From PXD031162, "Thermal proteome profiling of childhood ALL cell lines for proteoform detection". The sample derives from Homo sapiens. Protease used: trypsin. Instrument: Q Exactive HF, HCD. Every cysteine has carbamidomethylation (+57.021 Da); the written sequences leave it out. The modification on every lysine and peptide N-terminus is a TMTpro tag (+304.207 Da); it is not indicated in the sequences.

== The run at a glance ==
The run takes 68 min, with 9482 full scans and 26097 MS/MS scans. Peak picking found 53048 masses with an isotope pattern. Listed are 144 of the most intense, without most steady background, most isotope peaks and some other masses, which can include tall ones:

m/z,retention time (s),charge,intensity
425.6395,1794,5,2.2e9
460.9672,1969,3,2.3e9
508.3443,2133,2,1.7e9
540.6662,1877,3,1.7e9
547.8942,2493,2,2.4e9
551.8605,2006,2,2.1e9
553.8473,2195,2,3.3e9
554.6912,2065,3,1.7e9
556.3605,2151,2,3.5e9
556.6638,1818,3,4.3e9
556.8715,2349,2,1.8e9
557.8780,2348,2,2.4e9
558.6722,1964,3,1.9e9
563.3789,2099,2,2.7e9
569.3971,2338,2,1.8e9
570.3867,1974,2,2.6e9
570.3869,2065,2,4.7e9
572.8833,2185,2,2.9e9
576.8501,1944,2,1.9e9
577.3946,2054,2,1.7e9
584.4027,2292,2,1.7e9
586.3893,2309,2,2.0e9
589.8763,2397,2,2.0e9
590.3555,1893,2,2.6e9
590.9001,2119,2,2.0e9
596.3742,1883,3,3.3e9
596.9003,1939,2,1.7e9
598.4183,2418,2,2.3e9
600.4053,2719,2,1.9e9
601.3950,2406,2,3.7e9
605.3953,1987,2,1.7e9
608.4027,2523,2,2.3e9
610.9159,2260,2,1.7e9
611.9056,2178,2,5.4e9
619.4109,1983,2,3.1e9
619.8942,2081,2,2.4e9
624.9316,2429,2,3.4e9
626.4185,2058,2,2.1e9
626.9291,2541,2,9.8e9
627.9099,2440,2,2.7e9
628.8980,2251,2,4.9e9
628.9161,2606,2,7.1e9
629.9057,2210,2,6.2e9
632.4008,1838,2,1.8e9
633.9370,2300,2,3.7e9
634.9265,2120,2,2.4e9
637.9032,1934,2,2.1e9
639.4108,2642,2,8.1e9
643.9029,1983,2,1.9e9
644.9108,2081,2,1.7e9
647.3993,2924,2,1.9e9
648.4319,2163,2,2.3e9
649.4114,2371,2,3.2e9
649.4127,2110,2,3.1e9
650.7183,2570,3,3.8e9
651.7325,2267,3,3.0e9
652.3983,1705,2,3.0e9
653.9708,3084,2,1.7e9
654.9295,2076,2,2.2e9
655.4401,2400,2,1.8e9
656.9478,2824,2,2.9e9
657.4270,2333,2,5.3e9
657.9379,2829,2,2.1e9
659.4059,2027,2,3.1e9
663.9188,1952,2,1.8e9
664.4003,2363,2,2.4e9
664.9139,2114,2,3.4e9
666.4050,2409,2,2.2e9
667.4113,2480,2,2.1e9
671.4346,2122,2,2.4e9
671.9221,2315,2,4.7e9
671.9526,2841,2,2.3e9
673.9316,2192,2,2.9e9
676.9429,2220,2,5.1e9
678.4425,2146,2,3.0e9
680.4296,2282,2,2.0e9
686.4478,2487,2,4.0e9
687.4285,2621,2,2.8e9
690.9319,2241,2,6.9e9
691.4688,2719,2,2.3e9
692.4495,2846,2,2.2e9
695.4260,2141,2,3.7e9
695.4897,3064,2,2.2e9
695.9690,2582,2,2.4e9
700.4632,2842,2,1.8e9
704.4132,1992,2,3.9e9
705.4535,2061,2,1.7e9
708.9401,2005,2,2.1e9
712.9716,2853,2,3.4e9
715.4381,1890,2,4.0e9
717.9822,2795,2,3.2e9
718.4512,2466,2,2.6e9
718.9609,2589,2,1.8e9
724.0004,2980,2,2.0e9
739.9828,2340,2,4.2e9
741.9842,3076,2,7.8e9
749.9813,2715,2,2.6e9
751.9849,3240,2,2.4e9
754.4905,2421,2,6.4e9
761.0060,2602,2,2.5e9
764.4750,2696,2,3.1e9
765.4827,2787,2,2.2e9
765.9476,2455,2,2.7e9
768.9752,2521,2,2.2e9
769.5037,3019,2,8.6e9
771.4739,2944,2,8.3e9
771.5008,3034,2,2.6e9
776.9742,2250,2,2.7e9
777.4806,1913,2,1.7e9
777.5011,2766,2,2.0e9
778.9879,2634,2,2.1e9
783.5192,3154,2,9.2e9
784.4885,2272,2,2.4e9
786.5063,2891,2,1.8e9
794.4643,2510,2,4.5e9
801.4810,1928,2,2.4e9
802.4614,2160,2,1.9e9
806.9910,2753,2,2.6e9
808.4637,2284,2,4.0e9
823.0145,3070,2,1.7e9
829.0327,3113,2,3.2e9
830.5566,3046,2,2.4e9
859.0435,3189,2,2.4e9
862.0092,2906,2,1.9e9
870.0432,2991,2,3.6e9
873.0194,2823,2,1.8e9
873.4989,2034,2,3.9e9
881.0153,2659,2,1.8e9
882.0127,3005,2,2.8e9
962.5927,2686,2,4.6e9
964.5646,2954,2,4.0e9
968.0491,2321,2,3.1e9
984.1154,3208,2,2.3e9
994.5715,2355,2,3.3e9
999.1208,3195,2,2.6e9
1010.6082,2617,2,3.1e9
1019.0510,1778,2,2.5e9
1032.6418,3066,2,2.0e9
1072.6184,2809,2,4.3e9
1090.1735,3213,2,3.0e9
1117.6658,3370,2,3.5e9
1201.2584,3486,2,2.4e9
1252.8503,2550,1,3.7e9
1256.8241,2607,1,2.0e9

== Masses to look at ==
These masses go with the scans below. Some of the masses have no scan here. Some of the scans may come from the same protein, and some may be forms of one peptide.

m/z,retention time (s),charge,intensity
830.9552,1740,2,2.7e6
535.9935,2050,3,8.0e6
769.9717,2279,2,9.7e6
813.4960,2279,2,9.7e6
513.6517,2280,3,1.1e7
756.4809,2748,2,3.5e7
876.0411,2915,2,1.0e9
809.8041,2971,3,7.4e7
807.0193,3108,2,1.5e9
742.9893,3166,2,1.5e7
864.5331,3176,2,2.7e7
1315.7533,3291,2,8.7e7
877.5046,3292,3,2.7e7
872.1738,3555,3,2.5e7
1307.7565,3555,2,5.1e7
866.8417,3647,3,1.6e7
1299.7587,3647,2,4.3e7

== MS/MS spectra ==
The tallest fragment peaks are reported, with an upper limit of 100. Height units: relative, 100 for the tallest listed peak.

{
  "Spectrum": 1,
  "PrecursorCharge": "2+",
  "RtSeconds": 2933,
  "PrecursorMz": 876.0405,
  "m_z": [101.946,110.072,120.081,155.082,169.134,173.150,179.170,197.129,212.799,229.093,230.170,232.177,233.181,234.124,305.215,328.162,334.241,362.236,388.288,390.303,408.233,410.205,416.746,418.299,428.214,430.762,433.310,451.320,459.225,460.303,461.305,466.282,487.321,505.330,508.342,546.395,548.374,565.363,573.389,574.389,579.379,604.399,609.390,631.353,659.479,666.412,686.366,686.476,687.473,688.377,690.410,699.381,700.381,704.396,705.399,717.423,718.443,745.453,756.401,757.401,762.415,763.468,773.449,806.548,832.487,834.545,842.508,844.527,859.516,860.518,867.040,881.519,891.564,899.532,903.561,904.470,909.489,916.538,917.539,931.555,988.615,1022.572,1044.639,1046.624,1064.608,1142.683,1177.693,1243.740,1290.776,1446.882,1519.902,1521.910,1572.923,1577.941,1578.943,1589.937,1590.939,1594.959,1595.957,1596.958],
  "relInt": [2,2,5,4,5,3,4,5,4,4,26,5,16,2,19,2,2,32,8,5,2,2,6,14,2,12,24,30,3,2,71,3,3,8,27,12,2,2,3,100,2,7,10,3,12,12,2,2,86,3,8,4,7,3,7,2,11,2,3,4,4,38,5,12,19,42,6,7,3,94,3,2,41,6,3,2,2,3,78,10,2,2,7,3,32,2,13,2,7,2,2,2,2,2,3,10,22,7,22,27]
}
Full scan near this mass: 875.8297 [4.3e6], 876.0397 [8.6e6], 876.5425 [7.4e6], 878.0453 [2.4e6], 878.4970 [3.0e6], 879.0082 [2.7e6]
Peaks accounted for: Imm-F = 120.081, int. GP = 155.082, cleaved tag = 305.215, a1+ = 334.241, b1+ = 362.236, int. PPGTG = 410.205, y6++ = 430.762, a2+ = 433.310, y1+ = 451.320, b2+ = 461.305, y2+ = 508.342, a3+ = 546.395, b3+ = 574.389, y3+ = 609.390, a4+ = 659.479, y4+ = 666.412, b4+ = 687.473, y5-H2O+ = 745.453, y5+ = 763.468, a5+ = 806.548, b5+ = 834.545, y6-H2O+ = 842.508, y6+ = 860.518, p-H2O++ = 867.040, b6+ = 891.564, y7-H2O+ = 899.532, y7+ = 917.539, b7+ = 988.615, y8+ = 1064.608, b9+ = 1142.683, y9+ = 1177.693, b10+ = 1243.740, y10+ = 1290.776
Sequences that fit:
- GVLLFGPPGTGK - 99%
From: 26S proteasome regulatory subunit 7 (PSMC2, P35998)

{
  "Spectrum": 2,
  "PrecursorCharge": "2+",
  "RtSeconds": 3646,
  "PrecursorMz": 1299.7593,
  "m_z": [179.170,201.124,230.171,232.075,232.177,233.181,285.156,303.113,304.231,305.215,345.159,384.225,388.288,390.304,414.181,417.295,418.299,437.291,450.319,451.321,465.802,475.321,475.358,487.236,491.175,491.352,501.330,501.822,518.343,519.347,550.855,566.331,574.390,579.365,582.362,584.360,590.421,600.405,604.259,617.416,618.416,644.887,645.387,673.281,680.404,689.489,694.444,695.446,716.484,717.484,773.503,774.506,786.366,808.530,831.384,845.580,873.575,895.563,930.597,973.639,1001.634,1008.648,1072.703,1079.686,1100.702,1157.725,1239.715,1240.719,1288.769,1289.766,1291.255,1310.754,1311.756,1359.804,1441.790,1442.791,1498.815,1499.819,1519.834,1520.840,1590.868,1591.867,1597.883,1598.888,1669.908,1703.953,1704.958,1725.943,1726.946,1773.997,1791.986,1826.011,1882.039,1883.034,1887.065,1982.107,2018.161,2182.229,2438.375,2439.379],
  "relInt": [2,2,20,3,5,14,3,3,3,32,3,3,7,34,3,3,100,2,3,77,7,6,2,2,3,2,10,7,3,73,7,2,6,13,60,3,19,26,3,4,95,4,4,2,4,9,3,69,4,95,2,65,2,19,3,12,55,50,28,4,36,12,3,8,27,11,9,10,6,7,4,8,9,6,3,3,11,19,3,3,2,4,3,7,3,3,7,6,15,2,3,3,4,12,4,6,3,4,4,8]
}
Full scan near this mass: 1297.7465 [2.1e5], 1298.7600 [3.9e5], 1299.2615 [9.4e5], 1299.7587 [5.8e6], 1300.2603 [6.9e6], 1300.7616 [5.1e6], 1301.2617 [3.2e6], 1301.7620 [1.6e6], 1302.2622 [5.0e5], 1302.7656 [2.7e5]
Peaks accounted for: int. TV = 201.124, int. AC = 232.075, int. GVGA = 285.156, int. ACA = 303.113, cleaved tag = 305.215, int. CAI = 345.159, a1+ = 390.304, b1+ = 418.299, y1+ = 451.321, a2+ = 491.352, b2+ = 519.347, y2+ = 582.362, a3+ = 590.421, b3-H2O+ = 600.405, b3+ = 618.416, a4+ = 689.489, y3+ = 695.446, b4+ = 717.484, b5+ = 774.506, y4+ = 808.530, a6+ = 845.580, b6+ = 873.575, y5+ = 895.563, b7+ = 930.597, a8+ = 973.639, b8+ = 1001.634, y6+ = 1008.648, a9+ = 1072.703, y7+ = 1079.686, b9+ = 1100.702, b10+ = 1157.725, y8+ = 1239.715, y8+ M+1 = 1240.719, b11+ = 1288.769, b11+ M+1 = 1289.766, p-NH3++ = 1291.255, y9+ = 1310.754, y9+ M+1 = 1311.756, b12+ = 1359.804, y10+ = 1441.790, y10+ M+1 = 1442.791, y11+ = 1498.815, y11+ M+1 = 1499.819, b13+ = 1519.834, b13+ M+1 = 1520.840, b14+ = 1590.868, b14+ M+1 = 1591.867, y12+ = 1597.883, b15+ = 1703.953, y14+ = 1725.943, y16+ = 1882.039
Sequences that fit:
- ITVVGVGAVGMACAISILMK - 99%
From: L-lactate dehydrogenase A chain (LDHA, P00338)

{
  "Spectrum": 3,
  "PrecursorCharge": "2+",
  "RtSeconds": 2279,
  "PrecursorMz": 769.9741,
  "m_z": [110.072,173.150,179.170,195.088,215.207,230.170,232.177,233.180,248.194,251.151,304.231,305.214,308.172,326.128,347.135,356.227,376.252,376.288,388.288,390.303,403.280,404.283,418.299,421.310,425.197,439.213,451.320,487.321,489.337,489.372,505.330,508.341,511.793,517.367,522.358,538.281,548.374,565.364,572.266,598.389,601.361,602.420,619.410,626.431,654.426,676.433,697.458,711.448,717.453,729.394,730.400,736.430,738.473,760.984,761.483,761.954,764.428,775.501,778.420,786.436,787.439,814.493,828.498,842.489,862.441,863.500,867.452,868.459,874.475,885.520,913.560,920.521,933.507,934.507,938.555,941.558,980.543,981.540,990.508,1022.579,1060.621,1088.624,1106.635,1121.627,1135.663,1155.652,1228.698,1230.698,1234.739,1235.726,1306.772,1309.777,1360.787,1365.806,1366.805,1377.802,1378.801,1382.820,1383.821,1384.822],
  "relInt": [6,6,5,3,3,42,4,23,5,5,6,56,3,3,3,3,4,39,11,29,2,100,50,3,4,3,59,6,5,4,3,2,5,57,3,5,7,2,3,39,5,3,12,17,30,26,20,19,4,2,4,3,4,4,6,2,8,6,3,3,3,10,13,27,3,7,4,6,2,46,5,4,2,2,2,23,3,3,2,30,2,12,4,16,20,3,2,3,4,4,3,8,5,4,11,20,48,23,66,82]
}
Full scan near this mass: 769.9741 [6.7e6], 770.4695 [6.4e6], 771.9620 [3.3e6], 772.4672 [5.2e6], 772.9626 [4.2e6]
Peaks accounted for: Imm-H = 110.072, int. HG = 195.088, int. LH = 251.151, cleaved tag = 305.214, int. LHG = 308.172, int. HGM = 326.128, b4++ = 356.227, a1+ = 376.288, b1+ = 404.283, int. HGMV = 425.197, int. LHGM = 439.213, y1+ = 451.320, a2+ = 489.372, y6++ = 511.793, b2+ = 517.367, y2+ = 598.389, a3+ = 626.431, b3+ = 654.426, y3+ = 697.458, b4+ = 711.448, a5+ = 814.493, y4+ = 828.498, b5+ = 842.489, y5+ = 885.520, a6+ = 913.560, b6+ = 941.558, y6+ = 1022.579, b7+ = 1088.624, y7+ = 1135.663
Sequences that fit:
- VLHGMVFK - 99%
From: T-complex protein 1 subunit theta (CCT8, P50990)

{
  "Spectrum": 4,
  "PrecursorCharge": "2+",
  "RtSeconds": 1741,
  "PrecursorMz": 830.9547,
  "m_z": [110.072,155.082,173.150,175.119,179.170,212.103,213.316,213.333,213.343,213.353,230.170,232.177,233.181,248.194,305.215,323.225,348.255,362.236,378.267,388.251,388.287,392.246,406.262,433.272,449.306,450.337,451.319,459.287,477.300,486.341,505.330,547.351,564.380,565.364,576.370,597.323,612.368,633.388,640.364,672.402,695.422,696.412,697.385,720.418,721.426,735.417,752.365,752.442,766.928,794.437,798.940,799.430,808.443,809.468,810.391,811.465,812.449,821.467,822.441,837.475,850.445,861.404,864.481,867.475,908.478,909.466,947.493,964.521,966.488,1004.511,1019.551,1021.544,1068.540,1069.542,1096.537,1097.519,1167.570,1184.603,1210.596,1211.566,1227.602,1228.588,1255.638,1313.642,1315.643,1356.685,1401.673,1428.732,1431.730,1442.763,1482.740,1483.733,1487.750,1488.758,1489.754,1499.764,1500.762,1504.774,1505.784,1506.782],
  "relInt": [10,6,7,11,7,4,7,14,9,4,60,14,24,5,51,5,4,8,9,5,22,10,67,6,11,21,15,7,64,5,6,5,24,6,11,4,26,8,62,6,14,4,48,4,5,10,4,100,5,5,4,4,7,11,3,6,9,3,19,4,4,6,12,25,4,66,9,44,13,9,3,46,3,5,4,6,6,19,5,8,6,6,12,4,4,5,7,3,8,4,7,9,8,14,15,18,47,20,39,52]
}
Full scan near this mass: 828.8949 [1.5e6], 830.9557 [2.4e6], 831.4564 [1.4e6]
Peaks accounted for: cleaved tag = 305.215, a1+ = 378.267, b1+ = 406.262, a2+ = 449.306, y1+ = 451.319, b2-H2O+ = 459.287, b2+ = 477.300, y2-H2O+ = 547.351, y2+ = 565.364, a3+ = 612.368, b3+ = 640.364, y3+ = 696.412, b4+ = 697.385, y4-H2O+ = 735.417, b5+ = 794.437, p-NH3++ = 822.441, y5-NH3+ = 850.445, y5+ = 867.475, b6+ = 908.478, b7-H2O+ = 947.493, y6+ = 964.521, y7-NH3+ = 1004.511, y7+ = 1021.544, b8+ = 1096.537, y8-NH3+ = 1167.570, y8+ = 1184.603, b9+ = 1210.596, y9+ = 1255.638
Sequences that fit:
- TAYGPNGMNK - 99%
From: T-complex protein 1 subunit theta (CCT8, P50990)

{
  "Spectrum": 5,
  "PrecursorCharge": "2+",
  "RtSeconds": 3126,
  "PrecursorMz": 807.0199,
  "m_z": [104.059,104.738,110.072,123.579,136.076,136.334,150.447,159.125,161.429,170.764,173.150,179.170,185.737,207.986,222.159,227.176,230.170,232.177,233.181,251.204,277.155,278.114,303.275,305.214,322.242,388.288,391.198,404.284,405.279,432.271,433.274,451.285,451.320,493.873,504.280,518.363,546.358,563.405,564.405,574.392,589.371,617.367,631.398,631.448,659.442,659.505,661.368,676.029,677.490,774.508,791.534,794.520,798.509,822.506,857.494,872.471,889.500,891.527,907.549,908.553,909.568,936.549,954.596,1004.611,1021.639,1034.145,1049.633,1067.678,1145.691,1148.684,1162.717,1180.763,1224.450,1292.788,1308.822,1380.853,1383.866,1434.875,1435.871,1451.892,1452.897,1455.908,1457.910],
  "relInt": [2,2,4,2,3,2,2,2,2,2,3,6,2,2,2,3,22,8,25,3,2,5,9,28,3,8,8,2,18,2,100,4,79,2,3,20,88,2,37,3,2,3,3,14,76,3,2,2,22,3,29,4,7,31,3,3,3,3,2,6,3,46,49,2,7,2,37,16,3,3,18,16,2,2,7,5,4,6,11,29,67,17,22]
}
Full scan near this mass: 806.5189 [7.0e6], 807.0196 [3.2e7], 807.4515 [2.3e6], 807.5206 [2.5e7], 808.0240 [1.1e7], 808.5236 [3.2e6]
Peaks accounted for: Imm-Y = 136.076, int. LI = 227.176, int. IY = 277.155, int. YN = 278.114, cleaved tag = 305.214, int. IYN = 391.198, a1+ = 405.279, b1+ = 433.274, y1+ = 451.320, int. LIYN = 504.280, a2+ = 518.363, b2+ = 546.358, y2+ = 564.405, a3+ = 631.448, b3+ = 659.442, y3+ = 677.490, y4-NH3+ = 774.508, y4+ = 791.534, p-NH3++ = 798.509, b4+ = 822.506, a5+ = 908.553, b5+ = 936.549, y5+ = 954.596, a6+ = 1021.639, b6+ = 1049.633, y6+ = 1067.678, b7-NH3+ = 1145.691, b7+ = 1162.717, y7+ = 1180.763
Sequences that fit:
- QLIYNLLK - 99%
From: L-lactate dehydrogenase A chain (LDHA, P00338)

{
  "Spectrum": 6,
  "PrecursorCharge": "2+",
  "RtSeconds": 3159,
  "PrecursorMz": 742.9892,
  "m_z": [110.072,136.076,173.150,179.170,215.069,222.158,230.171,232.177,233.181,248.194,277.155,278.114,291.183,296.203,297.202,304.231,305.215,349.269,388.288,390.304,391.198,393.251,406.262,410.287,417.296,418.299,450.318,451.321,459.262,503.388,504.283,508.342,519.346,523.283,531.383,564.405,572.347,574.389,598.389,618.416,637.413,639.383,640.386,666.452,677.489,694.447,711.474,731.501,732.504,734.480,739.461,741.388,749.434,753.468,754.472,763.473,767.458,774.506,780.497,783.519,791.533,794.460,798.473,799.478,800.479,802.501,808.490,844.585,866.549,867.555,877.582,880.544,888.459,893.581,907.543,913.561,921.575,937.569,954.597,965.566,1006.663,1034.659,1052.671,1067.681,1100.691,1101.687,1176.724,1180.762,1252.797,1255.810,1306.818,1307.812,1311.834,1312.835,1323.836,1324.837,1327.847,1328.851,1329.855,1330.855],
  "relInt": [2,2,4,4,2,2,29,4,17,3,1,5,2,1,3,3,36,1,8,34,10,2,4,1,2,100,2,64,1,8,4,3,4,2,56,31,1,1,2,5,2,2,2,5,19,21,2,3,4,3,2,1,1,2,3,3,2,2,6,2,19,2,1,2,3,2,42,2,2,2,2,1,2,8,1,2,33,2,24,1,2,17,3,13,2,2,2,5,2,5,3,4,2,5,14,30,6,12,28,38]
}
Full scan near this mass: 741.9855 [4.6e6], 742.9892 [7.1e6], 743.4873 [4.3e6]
Relative to scan 5, the neutral mass is about 128.06 Da lighter. Recurring here: scan 5's y1+, y2+, y3+, y4+, y5+ and y6+. Moved by the same mass: scan 5's b2+ to 418.299 (b1+ here), b3+ to 531.383 (b2+ here), b4+ to 694.447 (b3+ here), b5+ to 808.490 (b4+ here), b6+ to 921.575 (b5+ here).
Peaks accounted for: Imm-Y = 136.076, int. IY = 277.155, int. YN = 278.114, cleaved tag = 305.215, a1+ = 390.304, int. IYN = 391.198, b1+ = 418.299, y1+ = 451.321, a2+ = 503.388, int. IYNL = 504.283, b2+ = 531.383, y2+ = 564.405, a3+ = 666.452, y3+ = 677.489, b3+ = 694.447, p-NH3++ = 734.480, y4-NH3+ = 774.506, a4+ = 780.497, y4+ = 791.533, b4+ = 808.490, a5+ = 893.581, b5+ = 921.575, y5-NH3+ = 937.569, y5+ = 954.597, a6+ = 1006.663, b6+ = 1034.659, y6+ = 1067.681
Sequences that fit:
- LIYNLLK - 99%
From: L-lactate dehydrogenase A chain (LDHA, P00338)

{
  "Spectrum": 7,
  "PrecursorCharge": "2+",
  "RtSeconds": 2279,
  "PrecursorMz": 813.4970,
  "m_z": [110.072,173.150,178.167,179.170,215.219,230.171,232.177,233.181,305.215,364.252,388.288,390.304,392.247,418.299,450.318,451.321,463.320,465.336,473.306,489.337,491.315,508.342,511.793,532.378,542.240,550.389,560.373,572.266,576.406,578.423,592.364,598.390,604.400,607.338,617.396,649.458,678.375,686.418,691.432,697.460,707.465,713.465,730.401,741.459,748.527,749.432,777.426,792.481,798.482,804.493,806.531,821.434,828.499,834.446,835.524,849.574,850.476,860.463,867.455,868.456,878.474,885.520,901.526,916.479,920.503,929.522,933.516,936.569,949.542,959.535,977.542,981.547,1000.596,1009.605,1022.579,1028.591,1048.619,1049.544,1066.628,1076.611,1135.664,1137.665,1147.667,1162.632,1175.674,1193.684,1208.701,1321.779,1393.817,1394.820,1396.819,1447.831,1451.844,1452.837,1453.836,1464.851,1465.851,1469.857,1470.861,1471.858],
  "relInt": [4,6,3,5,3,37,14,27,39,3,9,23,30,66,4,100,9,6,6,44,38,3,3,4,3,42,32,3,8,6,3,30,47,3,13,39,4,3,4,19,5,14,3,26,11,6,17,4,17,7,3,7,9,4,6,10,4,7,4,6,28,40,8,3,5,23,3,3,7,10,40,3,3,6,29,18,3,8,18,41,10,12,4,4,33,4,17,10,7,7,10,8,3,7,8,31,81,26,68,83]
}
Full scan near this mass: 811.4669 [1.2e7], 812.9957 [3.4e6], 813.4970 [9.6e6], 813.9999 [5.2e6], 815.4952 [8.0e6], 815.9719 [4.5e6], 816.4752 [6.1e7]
Against scan 3, this peptide measures about 87.05 Da heavier. The two peak together, so the shorter may have broken off the longer in the ion source. The peaks in common include that scan's y1+, y2+, y3+, y4+, y5+, y6+, y6++ and y7+. Moved by the same mass: scan 3's b2+ to 604.400 (b3+ here), b3+ to 741.459 (b4+ here), b4+ to 798.482 (b5+ here), b5+ to 929.522 (b6+ here), b6+ to 1028.591 (b7+ here).
Peaks accounted for: Imm-H = 110.072, cleaved tag = 305.215, a1+ = 364.252, b1+ = 392.247, y1+ = 451.321, a2+ = 463.320, b2-H2O+ = 473.306, b2+ = 491.315, y6++ = 511.793, a3+ = 576.406, y2+ = 598.390, b3+ = 604.400, y3+ = 697.460, a4+ = 713.465, b4+ = 741.459, b5+ = 798.482, y4+ = 828.499, y5+ = 885.520, a6+ = 901.526, b6+ = 929.522, a7+ = 1000.596, y6+ = 1022.579, b7+ = 1028.591, y7+ = 1135.664
Sequences that fit:
- SVLHGMVFK - 90%
From: T-complex protein 1 subunit theta (CCT8, P50990)

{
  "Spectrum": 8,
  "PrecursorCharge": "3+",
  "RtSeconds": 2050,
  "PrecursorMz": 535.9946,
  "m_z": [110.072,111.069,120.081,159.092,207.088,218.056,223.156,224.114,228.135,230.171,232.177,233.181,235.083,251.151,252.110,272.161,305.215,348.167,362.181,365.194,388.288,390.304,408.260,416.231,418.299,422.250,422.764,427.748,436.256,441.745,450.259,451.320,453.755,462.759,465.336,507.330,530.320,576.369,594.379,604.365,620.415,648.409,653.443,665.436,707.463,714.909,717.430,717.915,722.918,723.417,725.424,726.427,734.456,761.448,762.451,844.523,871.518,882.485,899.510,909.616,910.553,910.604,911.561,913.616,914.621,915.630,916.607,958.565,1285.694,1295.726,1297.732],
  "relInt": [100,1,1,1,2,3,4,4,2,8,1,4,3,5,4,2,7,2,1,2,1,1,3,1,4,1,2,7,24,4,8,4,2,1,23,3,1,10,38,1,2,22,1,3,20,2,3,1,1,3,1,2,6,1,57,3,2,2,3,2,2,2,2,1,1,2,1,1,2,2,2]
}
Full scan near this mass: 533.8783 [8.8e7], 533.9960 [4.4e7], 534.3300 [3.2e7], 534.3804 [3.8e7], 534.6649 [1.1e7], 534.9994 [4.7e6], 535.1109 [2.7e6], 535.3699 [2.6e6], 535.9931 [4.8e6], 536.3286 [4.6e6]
Peaks accounted for: Imm-H = 110.072, int. HL-CO = 223.156, int. NH-CO = 224.114, int. IN = 228.135, int. HL = 251.151, int. NH = 252.110, cleaved tag = 305.215, int. INH = 365.194, a1+ = 408.260, y4++ = 422.764, b1+ = 436.256, b5-NH3++ = 441.745, b5++ = 450.259, y1+ = 451.320, a2+ = 507.330, p-NH3+++ = 530.320, y2-H2O+ = 576.369, y2+ = 594.379, a3+ = 620.415, b3+ = 648.409, y3+ = 707.463, a4+ = 734.456, b4+ = 762.451, y4+ = 844.523, a5+ = 871.518, b5-NH3+ = 882.485, b5+ = 899.510, y5+ = 958.565
Sequences that fit:
- MVINHLE(me)K - 90%
From: T-complex protein 1 subunit theta (CCT8, P50990)

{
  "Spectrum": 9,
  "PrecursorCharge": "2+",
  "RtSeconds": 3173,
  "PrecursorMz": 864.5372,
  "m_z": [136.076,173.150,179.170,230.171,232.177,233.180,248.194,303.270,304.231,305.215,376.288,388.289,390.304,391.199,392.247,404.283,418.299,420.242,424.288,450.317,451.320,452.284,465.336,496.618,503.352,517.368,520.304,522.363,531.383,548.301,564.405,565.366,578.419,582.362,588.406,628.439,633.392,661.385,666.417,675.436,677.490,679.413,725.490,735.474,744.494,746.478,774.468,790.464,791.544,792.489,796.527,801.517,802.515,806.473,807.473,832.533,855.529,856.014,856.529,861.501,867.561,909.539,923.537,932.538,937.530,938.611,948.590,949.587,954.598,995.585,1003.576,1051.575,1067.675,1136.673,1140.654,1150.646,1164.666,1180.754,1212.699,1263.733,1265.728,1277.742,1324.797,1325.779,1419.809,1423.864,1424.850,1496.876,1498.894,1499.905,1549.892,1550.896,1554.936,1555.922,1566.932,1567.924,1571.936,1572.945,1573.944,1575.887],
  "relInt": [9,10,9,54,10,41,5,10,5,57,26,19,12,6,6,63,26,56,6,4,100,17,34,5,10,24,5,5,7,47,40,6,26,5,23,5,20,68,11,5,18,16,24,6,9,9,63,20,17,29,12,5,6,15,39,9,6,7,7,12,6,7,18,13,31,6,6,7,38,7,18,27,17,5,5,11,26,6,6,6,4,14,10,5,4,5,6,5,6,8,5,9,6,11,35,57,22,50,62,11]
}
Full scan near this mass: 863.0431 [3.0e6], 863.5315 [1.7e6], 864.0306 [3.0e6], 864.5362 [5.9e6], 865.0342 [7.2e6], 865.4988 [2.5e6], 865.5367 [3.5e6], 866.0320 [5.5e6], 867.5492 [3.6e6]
Relative to scan 5, the neutral mass is about 115.03 Da heavier. Recurring here: scan 5's y1+, y2+, y3+, y5+, y6+ and y7+. Moved by the same mass: that scan's b1+ to 548.301 (b2+ here), b2+ to 661.385 (b3+ here), b3+ to 774.468 (b4+ here), b4+ to 937.530 (b5+ here), b5+ to 1051.575 (b6+ here).
Peaks accounted for: Imm-Y = 136.076, cleaved tag = 305.215, int. IYN = 391.199, a1+ = 392.247, b1+ = 420.242, y1+ = 451.320, a2+ = 520.304, b2+ = 548.301, y2+ = 564.405, a3+ = 633.392, b3+ = 661.385, y3+ = 677.490, a4+ = 746.478, b4+ = 774.468, p-H2O++ = 855.529, p-NH3++ = 856.014, a5+ = 909.539, b5+ = 937.530, y5+ = 954.598, b6+ = 1051.575, y6+ = 1067.675, b7+ = 1164.666, y7+ = 1180.754, b8+ = 1277.742
Sequences that fit:
- DQLIYNLLK - 99%
From: L-lactate dehydrogenase A chain (LDHA, P00338)

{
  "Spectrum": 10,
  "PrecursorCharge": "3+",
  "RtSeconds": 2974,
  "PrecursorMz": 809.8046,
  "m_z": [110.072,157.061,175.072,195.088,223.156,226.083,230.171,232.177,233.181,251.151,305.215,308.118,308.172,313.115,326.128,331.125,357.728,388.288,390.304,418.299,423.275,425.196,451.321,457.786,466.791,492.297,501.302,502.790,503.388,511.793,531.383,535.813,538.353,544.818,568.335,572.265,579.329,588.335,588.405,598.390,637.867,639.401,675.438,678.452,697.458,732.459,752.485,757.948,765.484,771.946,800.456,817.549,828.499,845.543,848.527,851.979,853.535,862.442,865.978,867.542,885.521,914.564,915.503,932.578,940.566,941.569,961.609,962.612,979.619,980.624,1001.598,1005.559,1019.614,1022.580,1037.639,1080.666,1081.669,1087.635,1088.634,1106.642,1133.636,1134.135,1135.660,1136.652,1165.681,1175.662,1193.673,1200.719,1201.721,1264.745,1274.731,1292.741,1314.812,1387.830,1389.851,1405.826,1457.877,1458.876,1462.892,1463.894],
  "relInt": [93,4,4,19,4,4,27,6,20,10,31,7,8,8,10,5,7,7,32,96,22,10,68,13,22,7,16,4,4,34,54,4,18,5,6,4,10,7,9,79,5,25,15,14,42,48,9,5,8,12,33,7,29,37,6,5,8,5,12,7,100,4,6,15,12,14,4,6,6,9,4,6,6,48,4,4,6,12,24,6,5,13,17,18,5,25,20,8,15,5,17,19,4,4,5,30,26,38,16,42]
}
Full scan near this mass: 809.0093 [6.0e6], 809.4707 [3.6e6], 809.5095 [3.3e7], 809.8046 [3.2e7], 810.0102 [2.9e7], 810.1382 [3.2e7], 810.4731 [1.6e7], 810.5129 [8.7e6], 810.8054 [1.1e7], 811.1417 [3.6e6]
Compared with scan 7, the neutral mass is about 801.41 Da heavier. The peaks in common include scan 7's y1+, y2+, y3+, y4+, y5+, y6+, y6++ and y7+. Moved by the same mass: that scan's b1+ to 1193.673 (b10+ here), b2+ to 1292.741 (b11+ here), b3+ to 1405.826 (b12+ here).
Peaks accounted for: Imm-H = 110.072, int. SS-H2O = 157.061, int. SS = 175.072, int. HG = 195.088, int. LH-CO = 223.156, int. LH = 251.151, cleaved tag = 305.215, int. LHG = 308.172, int. HGM = 326.128, a1+ = 390.304, b1+ = 418.299, int. HGMV = 425.196, y1+ = 451.321, a2+ = 503.388, y6++ = 511.793, b2+ = 531.383, y7++ = 568.335, b3+ = 588.405, y2+ = 598.390, b4+ = 675.438, y3+ = 697.458, b5+ = 732.459, b13++ = 771.946, b14++ = 800.456, a6+ = 817.549, y4+ = 828.499, b6+ = 845.543, b15++ = 865.978, y5+ = 885.521, b7-H2O+ = 914.564, b16++ = 915.503, b7+ = 932.578, b8-H2O+ = 1001.598, y17++ = 1005.559, b8+ = 1019.614, y6+ = 1022.580, b9-H2O+ = 1088.634, b9+ = 1106.642, y7+ = 1135.660, a10+ = 1165.681, b10-H2O+ = 1175.662, b10+ = 1193.673, a11+ = 1264.745, b11-H2O+ = 1274.731, b11+ = 1292.741, b12+ = 1405.826
Sequences that fit:
- ILGSGISSSSVLHGMVFK - 99%
From: T-complex protein 1 subunit theta (CCT8, P50990)
Looks chimeric with: LIFSTITSK (2+), giving y2+ = 538.353, y3+ = 639.401, b3+ = 678.452, y4+ = 752.485, b4+ = 765.484, y5+ = 853.535, y6+ = 940.566, b6+ = 979.619, b7+ = 1080.666, y7+ = 1087.635, y8+ = 1200.719

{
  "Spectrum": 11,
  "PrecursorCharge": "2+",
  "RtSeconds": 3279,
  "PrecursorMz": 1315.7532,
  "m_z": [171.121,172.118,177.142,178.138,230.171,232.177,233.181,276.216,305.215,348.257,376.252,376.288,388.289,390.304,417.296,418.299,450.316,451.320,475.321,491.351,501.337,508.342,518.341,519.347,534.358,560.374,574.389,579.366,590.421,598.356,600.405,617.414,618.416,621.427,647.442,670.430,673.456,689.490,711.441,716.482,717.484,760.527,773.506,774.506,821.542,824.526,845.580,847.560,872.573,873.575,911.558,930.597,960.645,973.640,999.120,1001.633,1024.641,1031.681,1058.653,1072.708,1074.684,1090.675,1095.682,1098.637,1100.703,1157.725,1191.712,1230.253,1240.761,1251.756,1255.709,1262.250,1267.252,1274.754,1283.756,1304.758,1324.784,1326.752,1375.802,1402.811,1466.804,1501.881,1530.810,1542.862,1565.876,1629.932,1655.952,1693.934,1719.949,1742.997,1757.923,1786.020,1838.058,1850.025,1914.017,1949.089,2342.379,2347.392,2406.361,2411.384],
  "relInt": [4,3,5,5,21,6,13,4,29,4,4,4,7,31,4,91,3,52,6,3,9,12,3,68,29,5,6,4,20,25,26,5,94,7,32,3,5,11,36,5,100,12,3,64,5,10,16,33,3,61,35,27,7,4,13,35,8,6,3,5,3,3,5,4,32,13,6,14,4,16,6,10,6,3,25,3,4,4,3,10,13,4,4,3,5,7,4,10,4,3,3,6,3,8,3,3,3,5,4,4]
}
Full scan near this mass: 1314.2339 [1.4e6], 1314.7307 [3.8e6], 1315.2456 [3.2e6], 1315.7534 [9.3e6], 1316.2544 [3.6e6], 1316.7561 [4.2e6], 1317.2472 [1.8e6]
Against scan 2, this peptide measures about 31.99 Da heavier. The peaks in common include scan 2's b4+, b5+, b6+, b7+, b8+, b9+, b10+ and y1+. Shifted by that mass: scan 2's y11+ to 1530.810, y14+ to 1757.923, y16+ to 1914.017.
Peaks accounted for: cleaved tag = 305.215, a1+ = 390.304, b1+ = 418.299, y1+ = 451.320, a2+ = 491.351, b2-H2O+ = 501.337, b2+ = 519.347, y2-CH4SO+ = 534.358, a3+ = 590.421, y2+ = 598.356, b3-H2O+ = 600.405, b3+ = 618.416, y3-CH4SO+ = 647.442, a4+ = 689.490, y3+ = 711.441, b4+ = 717.484, y4-CH4SO+ = 760.527, b5+ = 774.506, y4+ = 824.526, a6+ = 845.580, y5-CH4SO+ = 847.560, b6+ = 873.575, y5+ = 911.558, b7+ = 930.597, y6-CH4SO+ = 960.645, a8+ = 973.640, b8+ = 1001.633, y6+ = 1024.641, y7-CH4SO+ = 1031.681, a9+ = 1072.708, y7+ = 1095.682, b9+ = 1100.703, b10+ = 1157.725, y8-CH4SO+ = 1191.712, b11-CH4SO+ = 1240.761, y8+ = 1255.709, p-CH4SO++ = 1283.756, b11+ = 1304.758, y9+ = 1326.752, b12+ = 1375.802, y11-CH4SO+ = 1466.804, y11+ = 1530.810, b14-CH4SO+ = 1542.862, y12-CH4SO+ = 1565.876, b15-CH4SO+ = 1655.952, y14-CH4SO+ = 1693.934, b15+ = 1719.949, y14+ = 1757.923, y16-CH4SO+ = 1850.025, y16+ = 1914.017, y17-CH4SO+ = 1949.089
Sequences that fit:
- ITVVGVGAVGM(ox)ACAISILM(ox)K - 99%
From: L-lactate dehydrogenase A chain (LDHA, P00338)

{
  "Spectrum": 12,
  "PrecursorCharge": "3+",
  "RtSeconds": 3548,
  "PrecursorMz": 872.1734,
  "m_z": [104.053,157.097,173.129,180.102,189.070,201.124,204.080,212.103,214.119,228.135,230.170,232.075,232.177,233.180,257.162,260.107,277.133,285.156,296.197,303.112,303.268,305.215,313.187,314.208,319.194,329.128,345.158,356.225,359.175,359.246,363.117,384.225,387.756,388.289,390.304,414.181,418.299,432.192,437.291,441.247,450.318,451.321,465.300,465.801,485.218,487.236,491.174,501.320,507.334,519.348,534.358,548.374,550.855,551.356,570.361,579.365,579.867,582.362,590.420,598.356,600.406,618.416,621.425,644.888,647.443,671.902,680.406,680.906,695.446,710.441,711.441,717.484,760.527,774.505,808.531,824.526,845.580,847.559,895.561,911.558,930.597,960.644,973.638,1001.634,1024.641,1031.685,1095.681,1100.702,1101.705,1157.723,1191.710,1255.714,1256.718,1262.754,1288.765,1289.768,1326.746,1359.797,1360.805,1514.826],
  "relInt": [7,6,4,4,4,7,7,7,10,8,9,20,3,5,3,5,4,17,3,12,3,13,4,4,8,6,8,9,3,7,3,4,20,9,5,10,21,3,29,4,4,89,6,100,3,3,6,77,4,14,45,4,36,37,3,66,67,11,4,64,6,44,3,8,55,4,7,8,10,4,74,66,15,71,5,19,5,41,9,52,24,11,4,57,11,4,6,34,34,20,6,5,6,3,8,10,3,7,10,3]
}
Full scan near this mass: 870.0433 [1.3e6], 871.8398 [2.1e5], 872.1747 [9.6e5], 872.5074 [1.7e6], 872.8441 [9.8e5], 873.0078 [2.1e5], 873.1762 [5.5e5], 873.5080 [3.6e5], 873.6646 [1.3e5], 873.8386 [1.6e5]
Against scan 11, the neutral mass is about 15.99 Da lighter. Recurring here: scan 11's y2+, y3+, y4+, y5+, y6+, y7+, y8+ and y9+. Moved by the same mass: that scan's b11+ to 1288.765, b12+ to 1359.797.
Peaks accounted for: Imm-M = 104.053, int. VG = 157.097, int. TV-CO = 173.129, int. GM = 189.070, int. TV = 201.124, int. AC-CO = 204.080, int. GVG = 214.119, int. VGA = 228.135, int. AC = 232.075, int. GMA = 260.107, int. GVGA = 285.156, int. ISI-H2O = 296.197, int. ACA = 303.112, cleaved tag = 305.215, int. VGVG = 313.187, int. ISI = 314.208, int. CAI = 345.158, y3++ = 356.225, int. AVGM = 359.175, int. MAC = 363.117, a1+ = 390.304, b1+ = 418.299, int. CAIS = 432.192, y1+ = 451.321, b2+ = 519.348, y2-CH4SO+ = 534.358, a3+ = 590.420, y2+ = 598.356, b3-H2O+ = 600.406, b3+ = 618.416, y3-CH4SO+ = 647.443, y3+ = 711.441, b4+ = 717.484, y4-CH4SO+ = 760.527, b5+ = 774.505, y4+ = 824.526, y5-CH4SO+ = 847.559, y5+ = 911.558, b7+ = 930.597, y6-CH4SO+ = 960.644, a8+ = 973.638, b8+ = 1001.634, y6+ = 1024.641, y7-CH4SO+ = 1031.685, y7+ = 1095.681, b9+ = 1100.702, b9+ M+1 = 1101.705, b10+ = 1157.723, y8-CH4SO+ = 1191.710, y8+ = 1255.714, y8+ M+1 = 1256.718, y9-CH4SO+ = 1262.754, b11+ = 1288.765, b11+ M+1 = 1289.768, y9+ = 1326.746, b12+ = 1359.797, b12+ M+1 = 1360.805
Sequences that fit:
- ITVVGVGAVGMACAISILM(ox)K - 99%
From: L-lactate dehydrogenase A chain (LDHA, P00338)

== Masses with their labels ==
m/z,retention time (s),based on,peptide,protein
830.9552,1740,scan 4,TAYGPNGMNK,CCT8
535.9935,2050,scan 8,MVINHLE(me)K,CCT8
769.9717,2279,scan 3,VLHGMVFK,CCT8
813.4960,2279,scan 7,SVLHGMVFK,CCT8
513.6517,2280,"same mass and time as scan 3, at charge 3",VLHGMVFK,CCT8
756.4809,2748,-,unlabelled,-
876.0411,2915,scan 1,GVLLFGPPGTGK,PSMC2
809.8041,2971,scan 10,ILGSGISSSSVLHGMVFK,CCT8
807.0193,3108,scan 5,QLIYNLLK,LDHA
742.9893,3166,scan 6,LIYNLLK,LDHA
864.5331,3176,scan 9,DQLIYNLLK,LDHA
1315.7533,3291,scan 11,ITVVGVGAVGM(ox)ACAISILM(ox)K,LDHA
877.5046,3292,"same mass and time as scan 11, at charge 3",ITVVGVGAVGM(ox)ACAISILM(ox)K,LDHA
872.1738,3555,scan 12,ITVVGVGAVGMACAISILM(ox)K,LDHA
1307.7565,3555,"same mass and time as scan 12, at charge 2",ITVVGVGAVGMACAISILM(ox)K,LDHA
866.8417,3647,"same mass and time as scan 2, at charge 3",ITVVGVGAVGMACAISILMK,LDHA
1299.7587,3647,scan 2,ITVVGVGAVGMACAISILMK,LDHA

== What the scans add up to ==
- Scans 2, 5, 6, 9, 11 and 12: 4 peptides of L-lactate dehydrogenase A chain (LDHA, P00338). These scans cover residues 6-14 and 23-42 of its 332 residues.
- Scans 3, 4, 7, 8 and 10: 5 peptides of T-complex protein 1 subunit theta (CCT8, P50990). These scans cover residues 45-62 and 207-224 of its 548 residues.